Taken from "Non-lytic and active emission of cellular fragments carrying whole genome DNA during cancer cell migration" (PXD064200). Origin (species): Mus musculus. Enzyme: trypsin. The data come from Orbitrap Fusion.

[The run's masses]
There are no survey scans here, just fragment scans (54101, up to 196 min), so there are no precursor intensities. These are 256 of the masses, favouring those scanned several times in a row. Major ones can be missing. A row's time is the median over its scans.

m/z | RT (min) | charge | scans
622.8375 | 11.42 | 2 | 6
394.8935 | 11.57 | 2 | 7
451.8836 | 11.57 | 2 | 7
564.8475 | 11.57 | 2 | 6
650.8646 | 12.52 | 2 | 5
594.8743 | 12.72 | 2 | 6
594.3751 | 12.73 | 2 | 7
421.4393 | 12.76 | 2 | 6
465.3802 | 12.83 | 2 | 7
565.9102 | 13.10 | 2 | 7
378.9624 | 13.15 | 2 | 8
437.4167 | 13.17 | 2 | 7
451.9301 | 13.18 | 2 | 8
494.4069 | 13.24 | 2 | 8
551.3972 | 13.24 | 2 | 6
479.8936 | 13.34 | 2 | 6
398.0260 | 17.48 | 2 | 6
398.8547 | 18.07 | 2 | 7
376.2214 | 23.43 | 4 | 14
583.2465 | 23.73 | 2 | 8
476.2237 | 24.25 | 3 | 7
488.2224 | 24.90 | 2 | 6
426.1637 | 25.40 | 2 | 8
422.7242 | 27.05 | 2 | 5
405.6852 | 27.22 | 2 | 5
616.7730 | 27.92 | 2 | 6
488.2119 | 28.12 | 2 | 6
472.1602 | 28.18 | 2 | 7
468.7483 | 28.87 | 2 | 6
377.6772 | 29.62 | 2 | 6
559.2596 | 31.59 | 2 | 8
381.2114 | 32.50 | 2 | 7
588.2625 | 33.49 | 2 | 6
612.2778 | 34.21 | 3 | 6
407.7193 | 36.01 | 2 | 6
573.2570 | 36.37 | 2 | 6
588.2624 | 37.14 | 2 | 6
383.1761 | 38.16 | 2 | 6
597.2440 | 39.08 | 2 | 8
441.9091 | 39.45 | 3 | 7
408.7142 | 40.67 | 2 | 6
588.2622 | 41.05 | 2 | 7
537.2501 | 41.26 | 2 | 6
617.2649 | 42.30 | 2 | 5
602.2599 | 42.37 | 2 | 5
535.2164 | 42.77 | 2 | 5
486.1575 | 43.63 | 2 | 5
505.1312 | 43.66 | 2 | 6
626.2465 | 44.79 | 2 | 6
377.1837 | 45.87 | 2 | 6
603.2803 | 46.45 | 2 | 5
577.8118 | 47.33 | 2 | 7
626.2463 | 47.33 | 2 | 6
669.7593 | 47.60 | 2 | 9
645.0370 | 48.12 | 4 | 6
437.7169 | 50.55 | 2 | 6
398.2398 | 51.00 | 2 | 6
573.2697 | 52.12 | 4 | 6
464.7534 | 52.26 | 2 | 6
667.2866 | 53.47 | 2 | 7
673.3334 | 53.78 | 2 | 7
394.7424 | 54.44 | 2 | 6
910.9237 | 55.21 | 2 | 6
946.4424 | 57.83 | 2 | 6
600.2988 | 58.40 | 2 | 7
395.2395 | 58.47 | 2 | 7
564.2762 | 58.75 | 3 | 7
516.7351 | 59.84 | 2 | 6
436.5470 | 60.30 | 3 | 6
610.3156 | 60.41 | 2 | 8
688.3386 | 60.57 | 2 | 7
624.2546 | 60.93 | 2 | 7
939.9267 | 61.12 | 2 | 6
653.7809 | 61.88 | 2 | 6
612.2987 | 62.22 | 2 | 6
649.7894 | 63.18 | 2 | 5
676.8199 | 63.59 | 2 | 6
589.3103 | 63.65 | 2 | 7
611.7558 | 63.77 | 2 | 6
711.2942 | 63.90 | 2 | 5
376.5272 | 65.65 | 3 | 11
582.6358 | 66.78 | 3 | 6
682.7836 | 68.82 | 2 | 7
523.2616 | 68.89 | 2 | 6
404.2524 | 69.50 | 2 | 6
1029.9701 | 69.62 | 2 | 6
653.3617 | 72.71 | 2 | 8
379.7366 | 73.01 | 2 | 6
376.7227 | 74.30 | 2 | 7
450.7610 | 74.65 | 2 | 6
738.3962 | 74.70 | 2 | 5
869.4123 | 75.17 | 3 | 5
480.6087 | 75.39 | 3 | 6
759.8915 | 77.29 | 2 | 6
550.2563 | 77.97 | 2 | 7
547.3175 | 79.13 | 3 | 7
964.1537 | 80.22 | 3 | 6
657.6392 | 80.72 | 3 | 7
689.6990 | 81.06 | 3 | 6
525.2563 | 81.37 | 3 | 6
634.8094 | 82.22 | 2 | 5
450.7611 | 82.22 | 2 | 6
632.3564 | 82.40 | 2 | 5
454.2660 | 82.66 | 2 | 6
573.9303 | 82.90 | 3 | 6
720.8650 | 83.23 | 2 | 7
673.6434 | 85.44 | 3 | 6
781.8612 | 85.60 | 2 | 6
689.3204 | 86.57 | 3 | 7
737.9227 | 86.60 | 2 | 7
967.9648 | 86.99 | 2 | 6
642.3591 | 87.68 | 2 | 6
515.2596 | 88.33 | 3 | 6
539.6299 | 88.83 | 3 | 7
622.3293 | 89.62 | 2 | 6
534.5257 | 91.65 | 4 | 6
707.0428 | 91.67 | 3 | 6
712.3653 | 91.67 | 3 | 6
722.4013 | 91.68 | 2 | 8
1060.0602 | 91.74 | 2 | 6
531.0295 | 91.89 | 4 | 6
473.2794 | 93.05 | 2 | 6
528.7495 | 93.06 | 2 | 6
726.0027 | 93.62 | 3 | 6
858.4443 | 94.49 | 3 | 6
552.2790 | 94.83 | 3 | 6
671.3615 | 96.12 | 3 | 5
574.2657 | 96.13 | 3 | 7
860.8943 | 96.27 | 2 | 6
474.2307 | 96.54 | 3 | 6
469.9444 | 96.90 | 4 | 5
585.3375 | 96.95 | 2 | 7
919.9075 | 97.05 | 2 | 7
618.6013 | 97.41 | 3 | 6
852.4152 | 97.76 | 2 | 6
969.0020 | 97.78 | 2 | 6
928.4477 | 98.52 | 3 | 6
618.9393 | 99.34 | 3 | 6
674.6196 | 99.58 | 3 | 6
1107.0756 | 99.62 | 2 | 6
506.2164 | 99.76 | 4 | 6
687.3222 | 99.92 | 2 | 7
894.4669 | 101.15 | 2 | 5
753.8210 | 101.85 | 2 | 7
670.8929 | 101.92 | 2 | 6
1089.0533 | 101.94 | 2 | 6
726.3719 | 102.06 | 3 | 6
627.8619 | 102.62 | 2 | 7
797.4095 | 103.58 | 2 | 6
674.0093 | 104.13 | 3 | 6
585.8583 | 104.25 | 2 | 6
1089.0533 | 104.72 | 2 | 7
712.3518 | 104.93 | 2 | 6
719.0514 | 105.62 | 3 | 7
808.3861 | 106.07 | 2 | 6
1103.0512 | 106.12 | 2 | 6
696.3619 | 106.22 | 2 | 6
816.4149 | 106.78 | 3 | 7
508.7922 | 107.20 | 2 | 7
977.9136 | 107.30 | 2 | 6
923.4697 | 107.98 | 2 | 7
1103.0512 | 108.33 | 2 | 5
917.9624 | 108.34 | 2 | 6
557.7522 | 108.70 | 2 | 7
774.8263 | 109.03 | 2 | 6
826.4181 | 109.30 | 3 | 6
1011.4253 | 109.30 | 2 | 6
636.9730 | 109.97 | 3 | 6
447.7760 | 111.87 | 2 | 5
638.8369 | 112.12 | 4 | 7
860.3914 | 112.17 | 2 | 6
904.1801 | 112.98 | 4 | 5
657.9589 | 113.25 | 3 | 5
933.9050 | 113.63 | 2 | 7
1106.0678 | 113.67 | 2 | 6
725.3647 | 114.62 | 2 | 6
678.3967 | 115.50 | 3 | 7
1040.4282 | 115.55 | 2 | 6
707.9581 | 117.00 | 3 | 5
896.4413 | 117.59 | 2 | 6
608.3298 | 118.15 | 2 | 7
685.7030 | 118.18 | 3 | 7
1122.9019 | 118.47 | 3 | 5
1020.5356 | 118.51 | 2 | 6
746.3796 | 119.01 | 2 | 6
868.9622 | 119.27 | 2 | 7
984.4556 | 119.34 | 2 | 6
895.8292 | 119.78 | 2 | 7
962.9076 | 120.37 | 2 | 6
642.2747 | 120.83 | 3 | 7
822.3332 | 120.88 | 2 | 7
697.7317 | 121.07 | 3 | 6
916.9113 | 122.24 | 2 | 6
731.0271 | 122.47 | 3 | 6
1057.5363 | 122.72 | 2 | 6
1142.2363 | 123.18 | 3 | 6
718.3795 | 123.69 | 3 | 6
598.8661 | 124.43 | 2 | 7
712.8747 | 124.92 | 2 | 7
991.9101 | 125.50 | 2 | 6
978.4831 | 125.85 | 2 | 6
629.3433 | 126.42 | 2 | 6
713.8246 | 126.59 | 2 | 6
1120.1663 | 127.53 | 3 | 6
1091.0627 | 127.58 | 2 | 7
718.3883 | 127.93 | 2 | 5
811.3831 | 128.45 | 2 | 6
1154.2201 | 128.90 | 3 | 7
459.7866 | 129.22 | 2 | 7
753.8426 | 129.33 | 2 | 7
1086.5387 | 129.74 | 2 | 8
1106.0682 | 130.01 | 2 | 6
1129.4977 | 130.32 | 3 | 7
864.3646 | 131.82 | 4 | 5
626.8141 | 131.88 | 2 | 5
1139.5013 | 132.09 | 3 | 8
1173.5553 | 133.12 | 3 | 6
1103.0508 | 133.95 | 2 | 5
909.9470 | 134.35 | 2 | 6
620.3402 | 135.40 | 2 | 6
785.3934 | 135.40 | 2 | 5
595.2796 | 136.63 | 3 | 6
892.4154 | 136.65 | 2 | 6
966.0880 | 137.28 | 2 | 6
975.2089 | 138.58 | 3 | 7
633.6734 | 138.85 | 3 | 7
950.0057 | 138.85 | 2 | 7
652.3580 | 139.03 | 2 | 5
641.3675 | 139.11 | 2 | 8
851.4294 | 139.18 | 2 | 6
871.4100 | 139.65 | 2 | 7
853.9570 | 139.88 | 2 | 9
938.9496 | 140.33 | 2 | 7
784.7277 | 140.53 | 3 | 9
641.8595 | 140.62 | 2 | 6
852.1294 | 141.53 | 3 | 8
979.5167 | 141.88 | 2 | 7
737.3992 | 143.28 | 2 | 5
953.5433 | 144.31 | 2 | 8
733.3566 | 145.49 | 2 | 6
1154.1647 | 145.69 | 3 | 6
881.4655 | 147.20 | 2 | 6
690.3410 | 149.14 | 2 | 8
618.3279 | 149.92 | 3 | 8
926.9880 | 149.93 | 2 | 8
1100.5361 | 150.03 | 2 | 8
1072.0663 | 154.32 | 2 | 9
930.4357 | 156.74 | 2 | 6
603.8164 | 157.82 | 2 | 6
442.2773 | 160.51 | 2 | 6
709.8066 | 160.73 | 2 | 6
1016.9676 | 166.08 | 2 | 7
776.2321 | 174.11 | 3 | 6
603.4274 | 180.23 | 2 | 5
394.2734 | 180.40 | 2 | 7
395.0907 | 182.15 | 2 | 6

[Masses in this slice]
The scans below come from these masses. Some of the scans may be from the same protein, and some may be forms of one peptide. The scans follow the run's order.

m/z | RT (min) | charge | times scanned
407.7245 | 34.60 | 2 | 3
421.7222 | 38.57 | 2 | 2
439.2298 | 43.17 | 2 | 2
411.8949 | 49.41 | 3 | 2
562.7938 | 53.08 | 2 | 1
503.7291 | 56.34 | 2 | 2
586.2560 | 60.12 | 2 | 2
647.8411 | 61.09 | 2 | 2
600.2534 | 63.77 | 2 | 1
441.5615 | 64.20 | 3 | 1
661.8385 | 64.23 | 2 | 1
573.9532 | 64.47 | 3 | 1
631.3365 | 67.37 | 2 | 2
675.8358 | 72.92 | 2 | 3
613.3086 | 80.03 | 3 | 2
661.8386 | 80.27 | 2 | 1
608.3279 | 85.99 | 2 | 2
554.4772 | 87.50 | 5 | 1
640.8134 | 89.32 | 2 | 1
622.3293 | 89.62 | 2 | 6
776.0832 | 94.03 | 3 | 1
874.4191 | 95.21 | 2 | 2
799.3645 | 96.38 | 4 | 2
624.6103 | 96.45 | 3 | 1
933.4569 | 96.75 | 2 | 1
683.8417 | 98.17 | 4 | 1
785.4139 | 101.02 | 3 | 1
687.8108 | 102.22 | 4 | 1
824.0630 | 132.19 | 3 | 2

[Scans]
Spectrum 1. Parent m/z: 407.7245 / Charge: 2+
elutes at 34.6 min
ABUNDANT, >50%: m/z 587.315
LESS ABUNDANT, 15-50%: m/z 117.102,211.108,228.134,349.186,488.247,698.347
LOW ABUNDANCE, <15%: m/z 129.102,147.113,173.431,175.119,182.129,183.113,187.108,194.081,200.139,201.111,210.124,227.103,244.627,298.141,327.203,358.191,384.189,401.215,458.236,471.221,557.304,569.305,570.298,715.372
Leading candidate: VQVSPER
Estimated confidence: firm, 99%
From: Basement membrane-specific heparan sulfate proteoglycan core protein (Hspg2, Q05793)
What each peak is: 175.12 -> y1, 187.11 -> internal VS, 200.14 -> a2, 210.12 -> b2-H2O, 211.11 -> b2-NH3, 227.10 -> internal PE, 228.13 -> b2, 244.63 -> y4²⁺, 327.20 -> b3, 349.19 -> y6-H2O²⁺, 358.19 -> y6²⁺, 384.19 -> y3-NH3, 401.22 -> y3, 471.22 -> y4-NH3, 488.25 -> y4, 569.31 -> y5-H2O, 587.32 -> y5, 698.35 -> y6-NH3, 715.37 -> y6

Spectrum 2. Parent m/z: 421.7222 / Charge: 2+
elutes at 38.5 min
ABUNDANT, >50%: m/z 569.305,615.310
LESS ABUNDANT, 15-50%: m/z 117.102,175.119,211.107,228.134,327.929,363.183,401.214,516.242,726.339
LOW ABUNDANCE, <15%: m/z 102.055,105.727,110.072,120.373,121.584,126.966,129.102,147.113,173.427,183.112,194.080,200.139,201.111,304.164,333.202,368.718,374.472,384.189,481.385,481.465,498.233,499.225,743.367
Against scan 1, the neutral mass is about 28.00 Da heavier. Shared peaks include that scan's b2, y1 and y3. Shifted by that mass: scan 1's y4 to 516.24, y5 to 615.31, y6 to 743.37.
Leading candidate: VQVS[Formyl]PER
Estimated confidence: good, 90%
From: Basement membrane-specific heparan sulfate proteoglycan core protein (Hspg2, Q05793)
What each peak is: 102.06 -> E immonium, 175.12 -> y1, 200.14 -> a2, 211.11 -> b2-NH3, 228.13 -> b2, 304.16 -> y2, 363.18 -> y6-H2O²⁺, 384.19 -> y3-NH3, 401.21 -> y3, 498.23 -> y4-H2O, 516.24 -> y4, 615.31 -> y5, 726.34 -> y6-NH3, 743.37 -> y6

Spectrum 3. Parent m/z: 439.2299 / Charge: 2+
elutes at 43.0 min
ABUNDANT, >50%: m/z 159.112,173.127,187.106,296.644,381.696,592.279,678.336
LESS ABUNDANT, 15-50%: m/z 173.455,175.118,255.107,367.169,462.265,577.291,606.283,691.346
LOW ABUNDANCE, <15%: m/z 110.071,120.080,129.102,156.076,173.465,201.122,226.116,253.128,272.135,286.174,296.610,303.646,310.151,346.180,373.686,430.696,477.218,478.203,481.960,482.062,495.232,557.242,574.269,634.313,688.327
Leading candidate: SVVPQGGPH
Estimated confidence: firm, 99%
From: Basement membrane-specific heparan sulfate proteoglycan core protein (Hspg2, Q05793)
What each peak is: 110.07 -> H immonium, 156.08 -> y1, 159.11 -> a2, 187.11 -> b2, 226.12 -> internal PQ, 253.13 -> y2, 286.17 -> b3, 296.64 -> y6²⁺, 310.15 -> y3, 346.18 -> y7²⁺, 367.17 -> y4, 478.20 -> y5-NH3, 495.23 -> y5, 592.28 -> y6, 691.35 -> y7

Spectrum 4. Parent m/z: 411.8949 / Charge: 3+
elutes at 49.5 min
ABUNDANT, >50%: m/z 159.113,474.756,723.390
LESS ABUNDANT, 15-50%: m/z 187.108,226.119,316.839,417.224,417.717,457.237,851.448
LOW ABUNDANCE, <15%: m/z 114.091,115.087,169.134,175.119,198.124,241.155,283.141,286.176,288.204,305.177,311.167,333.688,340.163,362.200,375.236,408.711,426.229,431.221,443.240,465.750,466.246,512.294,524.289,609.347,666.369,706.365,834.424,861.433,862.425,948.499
Relative to scan 3, this peptide measures about 356.22 Da heavier. Recurring here: that scan's b2 and b3. Moved by the same mass: scan 3's y1 to 512.29 (y4 here), y2 to 609.35 (y5 here), y3 to 666.37 (y6 here), y4 to 723.39 (y7 here), y5 to 851.45 (y8 here).
Leading candidate: SVVPQGGPHSLR
Estimated confidence: firm, 99%
From: Basement membrane-specific heparan sulfate proteoglycan core protein (Hspg2, Q05793)
What each peak is: 159.11 -> a2, 175.12 -> y1, 187.11 -> b2, 198.12 -> internal PQ-CO, 226.12 -> internal PQ, 283.14 -> internal PQG, 286.18 -> b3, 288.20 -> y2, 305.18 -> y5²⁺, 316.84 -> y9³⁺, 333.69 -> y6²⁺, 340.16 -> internal PQGG, 362.20 -> y7²⁺, 375.24 -> y3, 417.22 -> y8-H2O²⁺, 417.72 -> y8-NH3²⁺, 426.23 -> y8²⁺, 465.75 -> y9-H2O²⁺, 466.25 -> y9-NH3²⁺, 474.76 -> y9²⁺, 512.29 -> y4, 524.29 -> y10²⁺, 609.35 -> y5, 666.37 -> y6, 706.37 -> y7-NH3, 723.39 -> y7, 834.42 -> y8-NH3, 851.45 -> y8, 948.50 -> y9

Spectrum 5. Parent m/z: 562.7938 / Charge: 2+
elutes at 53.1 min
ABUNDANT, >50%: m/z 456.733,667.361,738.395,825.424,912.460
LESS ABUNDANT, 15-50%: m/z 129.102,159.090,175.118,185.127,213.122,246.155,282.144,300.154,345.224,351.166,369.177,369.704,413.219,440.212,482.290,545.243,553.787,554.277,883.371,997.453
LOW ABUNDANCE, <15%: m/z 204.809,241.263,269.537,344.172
Leading candidate: [Formyl]-ALSSAGQHVAR
Estimated confidence: good, 90%
From: Basement membrane-specific heparan sulfate proteoglycan core protein (Hspg2, Q05793)
What each peak is: 175.12 -> y1, 185.13 -> a2, 213.12 -> b2, 246.16 -> y2, 282.14 -> b3-H2O, 300.15 -> b3, 345.22 -> y3, 369.18 -> b4-H2O, 369.70 -> y7²⁺, 413.22 -> y8²⁺, 440.21 -> b9²⁺, 456.73 -> y9²⁺, 553.79 -> parent-H2O²⁺, 554.28 -> parent-NH3²⁺, 667.36 -> y6, 738.40 -> y7, 825.42 -> y8, 912.46 -> y9

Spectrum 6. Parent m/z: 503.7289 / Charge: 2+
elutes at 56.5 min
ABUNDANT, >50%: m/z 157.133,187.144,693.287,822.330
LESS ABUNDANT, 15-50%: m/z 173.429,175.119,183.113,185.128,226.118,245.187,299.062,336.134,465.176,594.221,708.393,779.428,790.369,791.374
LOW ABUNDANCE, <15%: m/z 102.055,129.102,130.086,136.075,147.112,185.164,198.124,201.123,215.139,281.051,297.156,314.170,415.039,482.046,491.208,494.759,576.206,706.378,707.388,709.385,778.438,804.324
Leading candidate: ALEVEEC[Carboxymethyl]R
Estimated confidence: firm, 99%
From: Basement membrane-specific heparan sulfate proteoglycan core protein (Hspg2, Q05793)
What each peak is: 102.06 -> E immonium, 157.13 -> a2, 175.12 -> y1, 185.13 -> b2, 314.17 -> b3, 336.13 -> y2, 465.18 -> y3, 576.21 -> y4-H2O, 594.22 -> y4, 693.29 -> y5, 804.32 -> y6-H2O, 822.33 -> y6

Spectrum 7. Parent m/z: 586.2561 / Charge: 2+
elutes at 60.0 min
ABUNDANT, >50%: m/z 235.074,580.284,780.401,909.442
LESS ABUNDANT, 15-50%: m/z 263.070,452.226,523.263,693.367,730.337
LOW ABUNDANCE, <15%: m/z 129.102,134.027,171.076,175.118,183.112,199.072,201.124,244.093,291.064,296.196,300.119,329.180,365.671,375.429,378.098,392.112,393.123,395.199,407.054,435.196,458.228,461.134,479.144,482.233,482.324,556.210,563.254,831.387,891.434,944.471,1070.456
Leading candidate: TC[Carboxymethyl]ESLGAGGYR
Estimated confidence: firm, 99%
From: Basement membrane-specific heparan sulfate proteoglycan core protein (Hspg2, Q05793)
What each peak is: 175.12 -> y1, 183.11 -> internal SL-H2O, 201.12 -> internal SL, 235.07 -> a2, 263.07 -> b2, 291.06 -> internal C[Carboxymethyl]E, 329.18 -> internal SLGA, 378.10 -> internal C[Carboxymethyl]ES, 392.11 -> b3, 435.20 -> y4-NH3, 452.23 -> y4, 461.13 -> b4-H2O, 479.14 -> b4, 523.26 -> y5, 563.25 -> y6-NH3, 580.28 -> y6, 693.37 -> y7, 780.40 -> y8, 891.43 -> y9-H2O, 909.44 -> y9, 1070.46 -> y10

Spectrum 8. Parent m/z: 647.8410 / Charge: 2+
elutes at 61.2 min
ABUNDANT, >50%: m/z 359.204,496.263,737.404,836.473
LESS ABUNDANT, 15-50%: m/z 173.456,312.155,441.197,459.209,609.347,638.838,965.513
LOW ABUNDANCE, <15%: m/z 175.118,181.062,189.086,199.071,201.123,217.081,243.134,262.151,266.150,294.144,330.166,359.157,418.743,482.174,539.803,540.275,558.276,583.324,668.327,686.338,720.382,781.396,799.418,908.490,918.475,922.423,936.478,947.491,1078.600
Leading candidate: ESLEVQIHPSR
Estimated confidence: firm, 99%
From: Basement membrane-specific heparan sulfate proteoglycan core protein (Hspg2, Q05793)
What each peak is: 175.12 -> y1, 189.09 -> a2, 199.07 -> b2-H2O, 201.12 -> internal SL, 217.08 -> b2, 243.13 -> internal LE, 262.15 -> y2, 312.16 -> b3-H2O, 330.17 -> b3, 359.20 -> y3, 418.74 -> y7²⁺, 441.20 -> b4-H2O, 459.21 -> b4, 496.26 -> y4, 539.80 -> y9²⁺, 558.28 -> b5, 583.32 -> y10²⁺, 609.35 -> y5, 638.84 -> parent-H2O²⁺, 668.33 -> b6-H2O, 686.34 -> b6, 720.38 -> y6-NH3, 737.40 -> y6, 799.42 -> b7, 836.47 -> y7, 918.48 -> b8-H2O, 936.48 -> b8, 965.51 -> y8, 1078.60 -> y9

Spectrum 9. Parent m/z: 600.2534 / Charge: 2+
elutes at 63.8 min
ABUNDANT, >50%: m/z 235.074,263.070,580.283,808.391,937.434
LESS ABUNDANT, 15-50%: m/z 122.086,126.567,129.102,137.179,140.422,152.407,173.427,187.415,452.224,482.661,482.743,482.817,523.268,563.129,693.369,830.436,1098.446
Against scan 7, this peptide measures about 27.99 Da heavier. Recurring here: that scan's b2, y4, y5, y6 and y7. Shifted by that mass: that scan's y8 to 808.39, y9 to 937.43, y10 to 1098.45.
Leading candidate: TC[Carboxymethyl]ES[Formyl]LGAGGYR
Estimated confidence: good, 90%
From: Basement membrane-specific heparan sulfate proteoglycan core protein (Hspg2, Q05793)
What each peak is: 235.07 -> a2, 263.07 -> b2, 452.22 -> y4, 523.27 -> y5, 580.28 -> y6, 693.37 -> y7, 808.39 -> y8, 937.43 -> y9, 1098.45 -> y10

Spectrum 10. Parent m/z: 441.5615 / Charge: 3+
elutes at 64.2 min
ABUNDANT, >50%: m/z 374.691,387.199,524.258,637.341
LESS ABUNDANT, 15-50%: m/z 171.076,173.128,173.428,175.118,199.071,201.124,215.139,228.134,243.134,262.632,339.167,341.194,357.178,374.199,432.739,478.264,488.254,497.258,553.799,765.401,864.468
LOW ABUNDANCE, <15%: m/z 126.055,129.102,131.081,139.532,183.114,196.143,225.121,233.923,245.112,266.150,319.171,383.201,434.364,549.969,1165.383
Compared with scan 8, this peptide measures about 28.00 Da heavier. Recurring here: that scan's y1. Shifted by that mass: scan 8's y3 to 387.20, y4 to 524.26, y5 to 637.34, y6 to 765.40, y7 to 864.47.
Leading candidate: ESLEVQIHPS[Formyl]R
Estimated confidence: good, 90%
From: Basement membrane-specific heparan sulfate proteoglycan core protein (Hspg2, Q05793)
What each peak is: 173.13 -> internal SL-CO, 175.12 -> y1, 183.11 -> internal SL-H2O, 199.07 -> b2-H2O, 201.12 -> internal SL, 215.14 -> internal LE-CO, 225.12 -> internal LE-H2O, 228.13 -> internal VQ, 243.13 -> internal LE, 262.63 -> y4²⁺, 319.17 -> y5²⁺, 339.17 -> internal EVQ-H2O, 357.18 -> internal EVQ, 374.20 -> y6-H2O²⁺, 374.69 -> y6-NH3²⁺, 383.20 -> y6²⁺, 387.20 -> y3, 432.74 -> y7²⁺, 488.25 -> y8-H2O²⁺, 497.26 -> y8²⁺, 524.26 -> y4, 553.80 -> y9²⁺, 637.34 -> y5, 765.40 -> y6, 864.47 -> y7

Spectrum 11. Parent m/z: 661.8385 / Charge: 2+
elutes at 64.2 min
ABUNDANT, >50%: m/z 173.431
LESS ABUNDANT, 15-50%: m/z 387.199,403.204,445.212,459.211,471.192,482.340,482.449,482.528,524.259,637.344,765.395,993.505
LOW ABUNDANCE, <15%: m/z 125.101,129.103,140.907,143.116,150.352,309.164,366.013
Same neutral mass as scan 10, at another charge and at about the same time. Shared peaks include that scan's y3, y4, y5 and y6.
Leading candidate: ESLEVQIHPS[Formyl]R
Estimated confidence: good, 85%
From: Basement membrane-specific heparan sulfate proteoglycan core protein (Hspg2, Q05793)
What each peak is: 387.20 -> y3, 459.21 -> b4, 524.26 -> y4, 637.34 -> y5, 765.40 -> y6, 993.51 -> y8

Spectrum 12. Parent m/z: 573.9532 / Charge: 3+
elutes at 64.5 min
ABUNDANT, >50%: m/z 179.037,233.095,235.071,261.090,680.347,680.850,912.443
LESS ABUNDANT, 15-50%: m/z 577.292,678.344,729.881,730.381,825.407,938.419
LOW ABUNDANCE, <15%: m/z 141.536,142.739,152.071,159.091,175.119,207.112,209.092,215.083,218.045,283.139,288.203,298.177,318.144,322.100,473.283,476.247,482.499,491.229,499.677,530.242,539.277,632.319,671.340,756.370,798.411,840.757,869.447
Leading candidate: C[Carboxymethyl]VVPGQAHAQVTWHK at M+1
Estimated confidence: fair, 65%
From: Basement membrane-specific heparan sulfate proteoglycan core protein (Hspg2, Q05793), if the peptide is right
What each peak is: 159.09 -> W immonium, 233.10 -> a2, 261.09 -> b2, 283.14 -> internal PGQ, 539.28 -> y9²⁺, 671.34 -> y12-H2O²⁺, 680.35 -> y12²⁺, 680.85 -> y12²⁺ isotope, 729.88 -> y13²⁺, 730.38 -> y13²⁺ isotope, 798.41 -> y6, 869.45 -> y7

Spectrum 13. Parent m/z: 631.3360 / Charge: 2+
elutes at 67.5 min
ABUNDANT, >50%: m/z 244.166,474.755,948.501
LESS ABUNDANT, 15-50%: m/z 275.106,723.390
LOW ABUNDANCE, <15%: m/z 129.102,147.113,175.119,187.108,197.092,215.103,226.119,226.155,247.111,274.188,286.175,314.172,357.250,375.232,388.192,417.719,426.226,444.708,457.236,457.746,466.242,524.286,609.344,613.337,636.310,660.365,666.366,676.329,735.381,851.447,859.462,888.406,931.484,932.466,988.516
Against scan 4, the neutral mass is about 27.99 Da heavier. The peaks in common include scan 4's y5, y6, y7, y8, y8²⁺, y9, y9²⁺ and y10²⁺. Moved by the same mass: scan 4's b2 to 215.10, b3 to 314.17.
Leading candidate: [Formyl]-SVVPQGGPHSLR
Estimated confidence: tentative, 50%
Close rivals: S[Formyl]VVPQGGPHSLR (tentative, 40%)
From: Basement membrane-specific heparan sulfate proteoglycan core protein (Hspg2, Q05793)
What each peak is, assuming the first: 175.12 -> y1, 187.11 -> a2, 197.09 -> b2-H2O, 215.10 -> b2, 226.12 -> internal PQ, 286.18 -> a3, 314.17 -> b3, 375.23 -> y3, 417.72 -> y8-NH3²⁺, 426.23 -> y8²⁺, 466.24 -> y9-NH3²⁺, 474.76 -> y9²⁺, 524.29 -> y10²⁺, 609.34 -> y5, 666.37 -> y6, 723.39 -> y7, 851.45 -> y8, 931.48 -> y9-NH3, 948.50 -> y9

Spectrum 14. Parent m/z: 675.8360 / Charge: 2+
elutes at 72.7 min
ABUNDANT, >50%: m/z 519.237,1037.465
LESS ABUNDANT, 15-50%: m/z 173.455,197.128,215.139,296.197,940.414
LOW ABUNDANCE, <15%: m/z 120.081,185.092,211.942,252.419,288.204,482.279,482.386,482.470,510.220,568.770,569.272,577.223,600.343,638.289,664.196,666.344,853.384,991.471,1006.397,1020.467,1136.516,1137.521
Leading candidate: LTVPSSQNS[Formyl]SFR
Estimated confidence: speculative, 20%
Close rivals: LTVPSSQNSS[Formyl]FR (speculative, 20%)
From: Basement membrane-specific heparan sulfate proteoglycan core protein (Hspg2, Q05793), if the peptide is right
What each peak is, assuming the first: 120.08 -> F immonium, 185.09 -> internal PS, 197.13 -> b2-H2O, 215.14 -> b2, 296.20 -> b3-H2O, 519.24 -> y9²⁺, 568.77 -> y10²⁺, 569.27 -> y10²⁺ isotope, 638.29 -> y5, 853.38 -> y7, 940.41 -> y8, 1037.47 -> y9

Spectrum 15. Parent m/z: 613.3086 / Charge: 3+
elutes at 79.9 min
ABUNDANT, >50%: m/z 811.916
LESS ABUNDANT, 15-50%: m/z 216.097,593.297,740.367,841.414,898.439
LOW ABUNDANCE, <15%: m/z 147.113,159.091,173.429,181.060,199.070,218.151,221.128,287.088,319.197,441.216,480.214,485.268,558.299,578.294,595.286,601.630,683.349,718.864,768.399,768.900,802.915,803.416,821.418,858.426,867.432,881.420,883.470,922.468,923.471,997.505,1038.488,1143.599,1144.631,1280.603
Leading candidate: SQSVRPGADVTFIC[Carboxymethyl]TAK
Estimated confidence: firm, 99%
From: Basement membrane-specific heparan sulfate proteoglycan core protein (Hspg2, Q05793)
What each peak is: 147.11 -> y1, 199.07 -> b2-NH3, 216.10 -> b2, 218.15 -> y2, 319.20 -> y3, 480.21 -> y4, 558.30 -> b5, 593.30 -> y5, 718.86 -> y13²⁺, 740.37 -> y6, 768.40 -> y14²⁺, 768.90 -> y14²⁺ isotope, 802.92 -> y15-H2O²⁺, 803.42 -> y15-H2O²⁺ isotope, 811.92 -> y15²⁺, 841.41 -> y7, 867.43 -> y16-NH3²⁺, 881.42 -> b9-NH3, 898.44 -> b9, 922.47 -> y8-H2O, 923.47 -> y8-H2O isotope, 997.51 -> b10, 1038.49 -> y9-NH3

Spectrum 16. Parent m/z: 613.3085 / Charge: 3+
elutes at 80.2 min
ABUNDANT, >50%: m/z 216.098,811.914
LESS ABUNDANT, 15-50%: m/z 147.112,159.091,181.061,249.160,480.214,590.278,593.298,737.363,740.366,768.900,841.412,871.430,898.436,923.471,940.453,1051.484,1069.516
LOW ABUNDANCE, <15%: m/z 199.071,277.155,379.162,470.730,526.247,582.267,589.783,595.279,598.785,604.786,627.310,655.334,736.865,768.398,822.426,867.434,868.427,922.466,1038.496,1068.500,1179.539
Same precursor as scan 15 and at about the same time. The peaks in common include that scan's b9, y1, y4, y5, y6, y7, y14²⁺ and y15²⁺.
Leading candidate: SQSVRPGADVTFIC[Carboxymethyl]TAK
Estimated confidence: firm, 99%
From: Basement membrane-specific heparan sulfate proteoglycan core protein (Hspg2, Q05793)
What each peak is: 147.11 -> y1, 199.07 -> b2-NH3, 216.10 -> b2, 480.21 -> y4, 593.30 -> y5, 740.37 -> y6, 768.40 -> y14²⁺, 768.90 -> y14²⁺ isotope, 811.91 -> y15²⁺, 841.41 -> y7, 867.43 -> y16-NH3²⁺, 898.44 -> b9, 922.47 -> y8-H2O

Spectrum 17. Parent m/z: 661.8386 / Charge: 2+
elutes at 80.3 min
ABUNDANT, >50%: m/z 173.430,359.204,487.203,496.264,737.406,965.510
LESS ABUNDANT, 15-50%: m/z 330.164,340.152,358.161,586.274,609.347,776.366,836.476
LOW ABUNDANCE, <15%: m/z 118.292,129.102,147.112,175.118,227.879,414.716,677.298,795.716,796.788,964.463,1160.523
Compared with scan 8, this peptide measures about 28.00 Da heavier. Shared peaks include scan 8's y1, y3, y4, y5, y6, y7 and y8. Shifted by that mass: that scan's b3 to 358.16, b4 to 487.20, b5 to 586.27.
Leading candidate: [Formyl]-ESLEVQIHPSR
Estimated confidence: good, 85%
Close rivals: ES[Formyl]LEVQIHPSR (speculative, 5%)
From: Basement membrane-specific heparan sulfate proteoglycan core protein (Hspg2, Q05793)
What each peak is, assuming the first: 175.12 -> y1, 330.16 -> a3, 340.15 -> b3-H2O, 358.16 -> b3, 359.20 -> y3, 487.20 -> b4, 496.26 -> y4, 586.27 -> b5, 609.35 -> y5, 737.41 -> y6, 836.48 -> y7, 965.51 -> y8

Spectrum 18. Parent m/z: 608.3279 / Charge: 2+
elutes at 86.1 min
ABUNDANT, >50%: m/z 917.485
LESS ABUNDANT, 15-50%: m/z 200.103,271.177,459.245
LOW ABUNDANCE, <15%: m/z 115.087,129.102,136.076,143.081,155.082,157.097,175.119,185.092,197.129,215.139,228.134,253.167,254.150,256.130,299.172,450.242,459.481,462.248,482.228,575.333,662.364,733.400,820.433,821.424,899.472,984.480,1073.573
Leading candidate: AAGVPSASITWR
Estimated confidence: firm, 99%
From: Basement membrane-specific heparan sulfate proteoglycan core protein (Hspg2, Q05793)
What each peak is: 115.09 -> a2, 129.10 -> internal GV-CO, 143.08 -> b2, 157.10 -> internal GV, 175.12 -> y1, 185.09 -> internal PS, 197.13 -> internal VP, 200.10 -> b3, 215.14 -> internal IT, 228.13 -> internal AGV, 254.15 -> internal GVP, 256.13 -> internal PSA, 271.18 -> a4, 299.17 -> b4, 450.24 -> y8-H2O²⁺, 459.25 -> y8²⁺, 462.25 -> y3, 575.33 -> y4, 662.36 -> y5, 733.40 -> y6, 820.43 -> y7, 899.47 -> y8-H2O, 917.49 -> y8, 1073.57 -> y10

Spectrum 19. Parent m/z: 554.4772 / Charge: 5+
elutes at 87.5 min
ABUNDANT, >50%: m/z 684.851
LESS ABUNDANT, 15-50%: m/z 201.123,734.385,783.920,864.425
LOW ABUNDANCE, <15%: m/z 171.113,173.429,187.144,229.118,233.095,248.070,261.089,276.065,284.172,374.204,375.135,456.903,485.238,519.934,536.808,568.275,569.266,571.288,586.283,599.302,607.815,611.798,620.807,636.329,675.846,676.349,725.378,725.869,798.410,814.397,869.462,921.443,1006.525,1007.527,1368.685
Leading candidate: VAEGQTLDLNC[Carboxymethyl]VVPGHAHAQVTWHK
Estimated confidence: firm, 99%
From: Basement membrane-specific heparan sulfate proteoglycan core protein (Hspg2, Q05793)
What each peak is: 171.11 -> b2, 201.12 -> internal VT, 229.12 -> internal LD, 233.10 -> internal C[Carboxymethyl]V-CO, 248.07 -> internal NC[Carboxymethyl]-CO, 261.09 -> internal C[Carboxymethyl]V, 276.07 -> internal NC[Carboxymethyl], 284.17 -> y2, 375.14 -> internal NC[Carboxymethyl]V, 456.90 -> y12³⁺, 485.24 -> b5, 568.28 -> b6-H2O, 586.28 -> b6, 599.30 -> y10-NH3²⁺, 607.82 -> y10²⁺, 636.33 -> y11²⁺, 675.85 -> y12-H2O²⁺, 676.35 -> y12-H2O²⁺ isotope, 684.85 -> y12²⁺, 725.38 -> y13-H2O²⁺, 725.87 -> y13-NH3²⁺, 734.39 -> y13²⁺, 783.92 -> y14²⁺, 814.40 -> b8, 864.43 -> y15²⁺, 869.46 -> y7, 921.44 -> y16²⁺, 1006.53 -> y8, 1007.53 -> y8 isotope, 1368.69 -> y12

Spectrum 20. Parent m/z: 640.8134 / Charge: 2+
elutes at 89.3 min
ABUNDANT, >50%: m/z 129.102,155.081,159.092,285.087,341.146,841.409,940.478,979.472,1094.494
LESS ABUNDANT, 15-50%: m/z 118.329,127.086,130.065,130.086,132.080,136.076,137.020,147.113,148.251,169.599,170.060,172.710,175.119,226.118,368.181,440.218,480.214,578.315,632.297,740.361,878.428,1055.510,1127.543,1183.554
Relative to scan 16, this peptide measures about 557.29 Da lighter. Recurring here: scan 16's y1, y4, y6 and y7. Shifted by that mass: that scan's b9 to 341.15 (b4 here).
Leading candidate: PGADVTFIC[Carboxymethyl]TAK
Estimated confidence: firm, 99%
From: Basement membrane-specific heparan sulfate proteoglycan core protein (Hspg2, Q05793)
What each peak is: 127.09 -> a2, 129.10 -> y1-H2O, 130.09 -> y1-NH3, 147.11 -> y1, 155.08 -> b2, 226.12 -> b3, 341.15 -> b4, 440.22 -> b5, 480.21 -> y4, 632.30 -> parent-NH3²⁺, 740.36 -> y6, 841.41 -> y7, 940.48 -> y8, 1055.51 -> y9, 1183.55 -> y11

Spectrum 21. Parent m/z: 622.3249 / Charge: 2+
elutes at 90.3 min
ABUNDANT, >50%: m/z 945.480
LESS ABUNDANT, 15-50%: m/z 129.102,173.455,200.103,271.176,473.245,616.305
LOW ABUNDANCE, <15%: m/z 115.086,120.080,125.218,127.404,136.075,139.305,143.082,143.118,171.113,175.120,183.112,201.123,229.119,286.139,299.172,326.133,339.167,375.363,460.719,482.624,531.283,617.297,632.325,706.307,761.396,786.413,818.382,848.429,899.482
Relative to scan 18, the neutral mass is about 27.99 Da heavier. Recurring here: scan 18's b2, b3, b4 and y1. Moved by the same mass, divided by the ion's charge: that scan's y6 to 761.40, y7 to 848.43, y8 to 945.48, y8²⁺ to 473.25.
Leading candidate: AAGVPSAS[Formyl]ITWR
Estimated confidence: tentative, 60%
Close rivals: AAGVPSASIT[Formyl]WR (speculative, 25%)
From: Basement membrane-specific heparan sulfate proteoglycan core protein (Hspg2, Q05793)
What each peak is, assuming the first: 115.09 -> a2, 143.08 -> b2, 175.12 -> y1, 200.10 -> b3, 201.12 -> internal S[Formyl]I-CO, 229.12 -> internal S[Formyl]I, 271.18 -> a4, 299.17 -> b4, 473.25 -> y8²⁺, 761.40 -> y6, 848.43 -> y7, 945.48 -> y8

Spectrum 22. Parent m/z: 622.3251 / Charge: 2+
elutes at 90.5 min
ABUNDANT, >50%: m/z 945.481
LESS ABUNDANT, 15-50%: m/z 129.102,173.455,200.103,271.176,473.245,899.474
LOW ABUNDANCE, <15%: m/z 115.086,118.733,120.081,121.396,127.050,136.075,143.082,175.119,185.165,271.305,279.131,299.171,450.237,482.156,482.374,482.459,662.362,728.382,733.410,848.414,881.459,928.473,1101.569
Against scan 18, this peptide measures about 27.99 Da heavier. Recurring here: scan 18's b2, b3, b4, y1 and y5. Shifted by that mass, divided by the ion's charge: that scan's y8 to 945.48, y8²⁺ to 473.25, y10 to 1101.57.
Leading candidate: AAGVPS[Formyl]ASITWR
Estimated confidence: good, 90%
From: Basement membrane-specific heparan sulfate proteoglycan core protein (Hspg2, Q05793)
What each peak is: 115.09 -> a2, 143.08 -> b2, 175.12 -> y1, 200.10 -> b3, 271.18 -> a4, 299.17 -> b4, 473.25 -> y8²⁺, 662.36 -> y5, 945.48 -> y8, 1101.57 -> y10

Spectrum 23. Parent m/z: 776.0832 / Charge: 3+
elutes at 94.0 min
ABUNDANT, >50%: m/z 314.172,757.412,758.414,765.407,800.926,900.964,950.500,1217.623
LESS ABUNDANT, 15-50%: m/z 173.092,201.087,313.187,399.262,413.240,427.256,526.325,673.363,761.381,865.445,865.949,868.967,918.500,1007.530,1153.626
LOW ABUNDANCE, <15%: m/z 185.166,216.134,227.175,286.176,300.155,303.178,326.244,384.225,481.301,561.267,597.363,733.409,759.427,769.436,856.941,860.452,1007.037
Leading candidate: AELLVAEAPSKPIM[Oxidation]VTVEEQR
Estimated confidence: firm, 99%
From: Basement membrane-specific heparan sulfate proteoglycan core protein (Hspg2, Q05793)
What each peak is: 173.09 -> a2, 201.09 -> b2, 216.13 -> internal SK, 227.18 -> internal LL, 286.18 -> a3, 300.16 -> internal VAE, 303.18 -> y2, 313.19 -> internal PSK, 314.17 -> b3, 326.24 -> internal LLV, 384.23 -> internal APSK, 399.26 -> a4, 413.24 -> internal LVAE, 427.26 -> b4, 526.33 -> b5, 561.27 -> y4, 597.36 -> b6, 673.36 -> y11²⁺, 733.41 -> y13-CH4SO²⁺, 761.38 -> y6, 765.41 -> y13²⁺, 800.93 -> y14²⁺, 860.45 -> y7, 865.45 -> y15²⁺, 865.95 -> y15²⁺ isotope, 868.97 -> y16-CH4SO²⁺, 900.96 -> y16²⁺, 918.50 -> y17-CH4SO²⁺, 950.50 -> y17²⁺, 1007.04 -> y18²⁺, 1007.53 -> y18²⁺ isotope, 1153.63 -> y10-CH4SO, 1217.62 -> y10

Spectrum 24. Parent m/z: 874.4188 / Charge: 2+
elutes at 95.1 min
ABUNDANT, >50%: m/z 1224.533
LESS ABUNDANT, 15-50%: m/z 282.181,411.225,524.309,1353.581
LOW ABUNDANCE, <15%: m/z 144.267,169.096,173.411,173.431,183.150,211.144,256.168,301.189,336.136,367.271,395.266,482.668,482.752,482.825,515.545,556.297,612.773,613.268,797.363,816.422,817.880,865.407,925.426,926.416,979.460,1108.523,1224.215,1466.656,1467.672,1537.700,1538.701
Leading candidate: LPAIEPSDQGQYLC[Carboxymethyl]R
Estimated confidence: firm, 99%
From: Basement membrane-specific heparan sulfate proteoglycan core protein (Hspg2, Q05793)
What each peak is: 169.10 -> internal PA, 183.15 -> a2, 211.14 -> b2, 282.18 -> b3, 336.14 -> y2, 367.27 -> a4, 395.27 -> b4, 411.23 -> internal PAIE, 524.31 -> b5, 612.77 -> y10²⁺, 797.36 -> y6, 817.88 -> y14²⁺, 865.41 -> parent-H2O²⁺, 925.43 -> y7, 1224.53 -> y10, 1353.58 -> y11, 1466.66 -> y12, 1537.70 -> y13

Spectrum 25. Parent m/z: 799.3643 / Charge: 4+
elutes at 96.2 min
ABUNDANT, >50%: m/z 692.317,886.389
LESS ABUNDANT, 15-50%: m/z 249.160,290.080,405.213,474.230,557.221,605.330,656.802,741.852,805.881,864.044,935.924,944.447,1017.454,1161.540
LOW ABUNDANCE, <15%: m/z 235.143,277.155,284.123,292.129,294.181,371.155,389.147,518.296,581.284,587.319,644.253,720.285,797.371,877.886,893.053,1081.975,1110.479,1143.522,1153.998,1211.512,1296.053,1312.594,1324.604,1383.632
Leading candidate: LYQLSPADSGEYVC[Carboxymethyl]QVAGSSHPEHEASFK
Estimated confidence: firm, 99%
From: Basement membrane-specific heparan sulfate proteoglycan core protein (Hspg2, Q05793)
What each peak is: 249.16 -> a2, 277.16 -> b2, 284.12 -> internal PAD, 290.08 -> internal C[Carboxymethyl]Q, 292.13 -> internal YQ, 294.18 -> y2, 371.16 -> internal SPAD, 389.15 -> internal VC[Carboxymethyl]Q, 405.21 -> b3, 518.30 -> b4, 557.22 -> internal PADSGE, 587.32 -> b5-H2O, 605.33 -> b5, 656.80 -> y12²⁺, 692.32 -> y13²⁺, 741.85 -> y14²⁺, 797.37 -> y15-NH3²⁺, 805.88 -> y15²⁺, 864.04 -> y24³⁺, 886.39 -> y16²⁺, 893.05 -> y25³⁺, 935.92 -> y17²⁺, 944.45 -> y8, 1017.45 -> y18²⁺, 1081.98 -> y19²⁺, 1110.48 -> y20²⁺, 1143.52 -> b11-H2O, 1154.00 -> y21²⁺, 1161.54 -> b11, 1211.51 -> y22²⁺, 1312.59 -> y12, 1324.60 -> b12, 1383.63 -> y13

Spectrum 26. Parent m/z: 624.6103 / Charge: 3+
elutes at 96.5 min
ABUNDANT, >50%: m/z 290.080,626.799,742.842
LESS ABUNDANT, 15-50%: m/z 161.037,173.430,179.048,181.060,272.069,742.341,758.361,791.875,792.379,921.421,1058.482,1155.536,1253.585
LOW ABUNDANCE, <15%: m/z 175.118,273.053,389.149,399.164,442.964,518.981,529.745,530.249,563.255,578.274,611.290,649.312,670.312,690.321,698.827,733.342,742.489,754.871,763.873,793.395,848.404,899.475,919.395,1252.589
Leading candidate: C[Carboxymethyl]QVSGSPPHYFYWSR
Estimated confidence: firm, 99%
From: Basement membrane-specific heparan sulfate proteoglycan core protein (Hspg2, Q05793)
What each peak is: 175.12 -> y1, 272.07 -> b2-H2O, 273.05 -> b2-NH3, 290.08 -> b2, 389.15 -> b3, 529.75 -> y7²⁺, 530.25 -> y7²⁺ isotope, 578.27 -> y8²⁺, 611.29 -> y4, 626.80 -> y9²⁺, 670.31 -> y10²⁺, 698.83 -> y11²⁺, 733.34 -> y12-H2O²⁺, 742.34 -> y12²⁺, 742.84 -> y12²⁺ isotope, 758.36 -> y5, 791.88 -> y13²⁺, 792.38 -> y13²⁺ isotope, 921.42 -> y6, 1058.48 -> y7, 1155.54 -> y8, 1252.59 -> y9, 1253.59 -> y9 isotope

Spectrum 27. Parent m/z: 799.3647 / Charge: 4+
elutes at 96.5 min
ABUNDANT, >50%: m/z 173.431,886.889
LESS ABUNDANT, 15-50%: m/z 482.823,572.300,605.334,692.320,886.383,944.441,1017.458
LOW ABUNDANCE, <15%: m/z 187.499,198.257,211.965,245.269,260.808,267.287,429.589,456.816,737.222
Same precursor as scan 25 and at about the same time. Recurring here: scan 25's b5, y8, y13²⁺, y16²⁺ and y18²⁺.
Leading candidate: LYQLSPADSGEYVC[Carboxymethyl]QVAGSSHPEHEASFK
Estimated confidence: tentative, 60%
From: Basement membrane-specific heparan sulfate proteoglycan core protein (Hspg2, Q05793), if the peptide is right
What each peak is: 605.33 -> b5, 692.32 -> y13²⁺, 886.38 -> y16²⁺, 886.89 -> y16²⁺ isotope, 944.44 -> y8, 1017.46 -> y18²⁺

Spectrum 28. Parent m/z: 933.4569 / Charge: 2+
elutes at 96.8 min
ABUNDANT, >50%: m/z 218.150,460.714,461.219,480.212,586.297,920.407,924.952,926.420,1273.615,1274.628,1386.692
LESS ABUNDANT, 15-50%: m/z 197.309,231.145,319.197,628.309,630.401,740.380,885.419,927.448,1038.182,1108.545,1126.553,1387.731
Compared with scan 15, this peptide measures about 28.00 Da heavier. Shared peaks include that scan's y2, y3 and y4. Moved by the same mass: that scan's b5 to 586.30, b9 to 926.42.
Leading candidate: [Formyl]-SQSVRPGADVTFIC[Carboxymethyl]TAK
Estimated confidence: fair, 75%
Close rivals: S[Formyl]QSVRPGADVTFIC[Carboxymethyl]TAK (speculative, 5%); SQS[Formyl]VRPGADVTFIC[Carboxymethyl]TAK (speculative, 5%)
From: Basement membrane-specific heparan sulfate proteoglycan core protein (Hspg2, Q05793)
What each peak is, assuming the first: 218.15 -> y2, 319.20 -> y3, 480.21 -> y4, 586.30 -> b5, 628.31 -> b12-H2O²⁺, 740.38 -> b7, 924.95 -> parent-NH3²⁺, 926.42 -> b9, 1108.55 -> b11-H2O, 1126.55 -> b11, 1273.62 -> b12, 1274.63 -> b12 isotope, 1386.69 -> b13

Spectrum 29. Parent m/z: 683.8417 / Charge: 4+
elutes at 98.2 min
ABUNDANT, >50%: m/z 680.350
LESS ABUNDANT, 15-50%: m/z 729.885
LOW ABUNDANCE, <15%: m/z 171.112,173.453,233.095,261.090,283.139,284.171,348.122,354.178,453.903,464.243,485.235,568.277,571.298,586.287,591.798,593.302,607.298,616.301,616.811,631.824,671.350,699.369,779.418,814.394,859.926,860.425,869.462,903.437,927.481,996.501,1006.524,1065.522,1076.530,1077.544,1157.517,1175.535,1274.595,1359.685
Leading candidate: VAEGQTLDLSC[Carboxymethyl]VVPGQAHAQVTWHK
Estimated confidence: firm, 99%
From: Basement membrane-specific heparan sulfate proteoglycan core protein (Hspg2, Q05793)
What each peak is: 171.11 -> b2, 233.10 -> internal C[Carboxymethyl]V-CO, 261.09 -> internal C[Carboxymethyl]V, 283.14 -> internal PGQ, 284.17 -> y2, 348.12 -> internal SC[Carboxymethyl]V, 354.18 -> internal PGQA, 453.90 -> y12³⁺, 485.24 -> b5, 568.28 -> b6-H2O, 571.30 -> y4, 586.29 -> b6, 631.82 -> y11²⁺, 671.35 -> y12-H2O²⁺, 680.35 -> y12²⁺, 699.37 -> b7, 729.89 -> y13²⁺, 779.42 -> y14²⁺, 814.39 -> b8, 859.93 -> y15²⁺, 860.43 -> y15²⁺ isotope, 869.46 -> y7, 903.44 -> y16²⁺, 927.48 -> b9, 996.50 -> b10-H2O, 1006.52 -> y8, 1065.52 -> y19-NH3²⁺, 1157.52 -> b11-H2O, 1175.54 -> b11, 1274.60 -> b12, 1359.69 -> y12

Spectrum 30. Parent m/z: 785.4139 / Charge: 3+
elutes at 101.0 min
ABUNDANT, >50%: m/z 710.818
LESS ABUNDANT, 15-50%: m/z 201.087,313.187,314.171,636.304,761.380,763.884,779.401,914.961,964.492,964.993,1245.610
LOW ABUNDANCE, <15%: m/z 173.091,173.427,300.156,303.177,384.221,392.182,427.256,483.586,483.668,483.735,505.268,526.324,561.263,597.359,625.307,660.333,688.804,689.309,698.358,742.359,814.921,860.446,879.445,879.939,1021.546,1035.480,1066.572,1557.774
Leading candidate: unassigned

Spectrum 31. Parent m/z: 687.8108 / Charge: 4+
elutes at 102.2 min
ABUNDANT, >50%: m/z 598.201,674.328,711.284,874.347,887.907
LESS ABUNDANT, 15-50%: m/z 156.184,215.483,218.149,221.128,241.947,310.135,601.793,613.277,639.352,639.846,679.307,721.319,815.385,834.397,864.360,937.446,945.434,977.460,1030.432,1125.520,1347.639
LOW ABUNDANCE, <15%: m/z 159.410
Leading candidate: HQGSELHFPSVQPSDAGVYIC[Carboxymethyl]TC[Carboxymethyl]R at M+1
Estimated confidence: good, 90%
From: Basement membrane-specific heparan sulfate proteoglycan core protein (Hspg2, Q05793)
What each peak is: 598.20 -> y4, 601.79 -> b11-NH3²⁺, 674.33 -> b12²⁺, 711.28 -> y5, 874.35 -> y6, 887.91 -> b17²⁺, 937.45 -> b18²⁺, 1030.43 -> y8, 1347.64 -> b12

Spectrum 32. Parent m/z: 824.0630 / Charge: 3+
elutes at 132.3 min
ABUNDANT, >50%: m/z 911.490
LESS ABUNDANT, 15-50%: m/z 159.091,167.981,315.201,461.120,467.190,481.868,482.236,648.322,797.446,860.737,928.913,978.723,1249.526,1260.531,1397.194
Leading candidate: C[Carboxymethyl]SATGNPTPMLEWIGGPSGQLPAK
Estimated confidence: tentative, 60%
From: Basement membrane-specific heparan sulfate proteoglycan core protein (Hspg2, Q05793), if the peptide is right
What each peak is: 159.09 -> W immonium, 315.20 -> y3, 797.45 -> y8, 911.49 -> y10, 1260.53 -> b12

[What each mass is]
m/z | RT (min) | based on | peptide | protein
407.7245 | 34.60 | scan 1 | VQVSPER | Hspg2
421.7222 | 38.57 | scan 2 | VQVS[Formyl]PER | Hspg2
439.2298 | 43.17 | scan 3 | SVVPQGGPH | Hspg2
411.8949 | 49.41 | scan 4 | SVVPQGGPHSLR | Hspg2
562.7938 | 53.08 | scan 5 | [Formyl]-ALSSAGQHVAR | Hspg2
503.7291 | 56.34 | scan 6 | ALEVEEC[Carboxymethyl]R | Hspg2
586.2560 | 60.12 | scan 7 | TC[Carboxymethyl]ESLGAGGYR | Hspg2
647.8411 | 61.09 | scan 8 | ESLEVQIHPSR | Hspg2
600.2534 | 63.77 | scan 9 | TC[Carboxymethyl]ES[Formyl]LGAGGYR | Hspg2
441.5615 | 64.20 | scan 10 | ESLEVQIHPS[Formyl]R | Hspg2
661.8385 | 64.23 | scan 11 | ESLEVQIHPS[Formyl]R | Hspg2
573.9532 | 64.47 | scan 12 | C[Carboxymethyl]VVPGQAHAQVTWHK at M+1 (uncertain) | Hspg2, if the peptide is right
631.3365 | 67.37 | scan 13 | [Formyl]-SVVPQGGPHSLR (site uncertain) | Hspg2
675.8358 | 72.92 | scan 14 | LTVPSSQNS[Formyl]SFR (only a guess) | Hspg2, if the peptide is right
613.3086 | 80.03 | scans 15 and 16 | SQSVRPGADVTFIC[Carboxymethyl]TAK | Hspg2
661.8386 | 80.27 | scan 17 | [Formyl]-ESLEVQIHPSR (site uncertain) | Hspg2
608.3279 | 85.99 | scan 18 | AAGVPSASITWR | Hspg2
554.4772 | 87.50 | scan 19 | VAEGQTLDLNC[Carboxymethyl]VVPGHAHAQVTWHK | Hspg2
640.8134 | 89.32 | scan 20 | PGADVTFIC[Carboxymethyl]TAK | Hspg2
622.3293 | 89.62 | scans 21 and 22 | AAGVPS[Formyl]ASITWR | Hspg2
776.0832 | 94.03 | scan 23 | AELLVAEAPSKPIM[Oxidation]VTVEEQR | Hspg2
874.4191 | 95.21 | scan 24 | LPAIEPSDQGQYLC[Carboxymethyl]R | Hspg2
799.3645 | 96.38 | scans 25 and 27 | LYQLSPADSGEYVC[Carboxymethyl]QVAGSSHPEHEASFK | Hspg2
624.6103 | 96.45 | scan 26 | C[Carboxymethyl]QVSGSPPHYFYWSR | Hspg2
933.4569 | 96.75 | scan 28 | [Formyl]-SQSVRPGADVTFIC[Carboxymethyl]TAK (site uncertain) | Hspg2
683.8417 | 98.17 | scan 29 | VAEGQTLDLSC[Carboxymethyl]VVPGQAHAQVTWHK | Hspg2
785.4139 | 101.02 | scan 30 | unknown | -
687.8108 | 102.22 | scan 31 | HQGSELHFPSVQPSDAGVYIC[Carboxymethyl]TC[Carboxymethyl]R at M+1 | Hspg2
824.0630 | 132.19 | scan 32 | C[Carboxymethyl]SATGNPTPMLEWIGGPSGQLPAK (uncertain) | Hspg2, if the peptide is right

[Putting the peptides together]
- Scans 1, 2, 3, 4, 5, 6, 7, 8, 9, 10, 11, 13, 15, 16, 17, 18, 19, 20, 21, 22, 23, 24, 25, 26, 28, 29 and 31: 17 peptides of Basement membrane-specific heparan sulfate proteoglycan core protein (Hspg2, Q05793). These scans cover residues 1524-1531, 1627-1637, 1674-1711, 1725-1748, 1758-1795, 1919-1944, 1957-1963, 1978-1989, 2063-2087, 2160-2184 and 2300-2328 of its 3707 residues. Scans 12, 14, 27 and 32 may belong here too.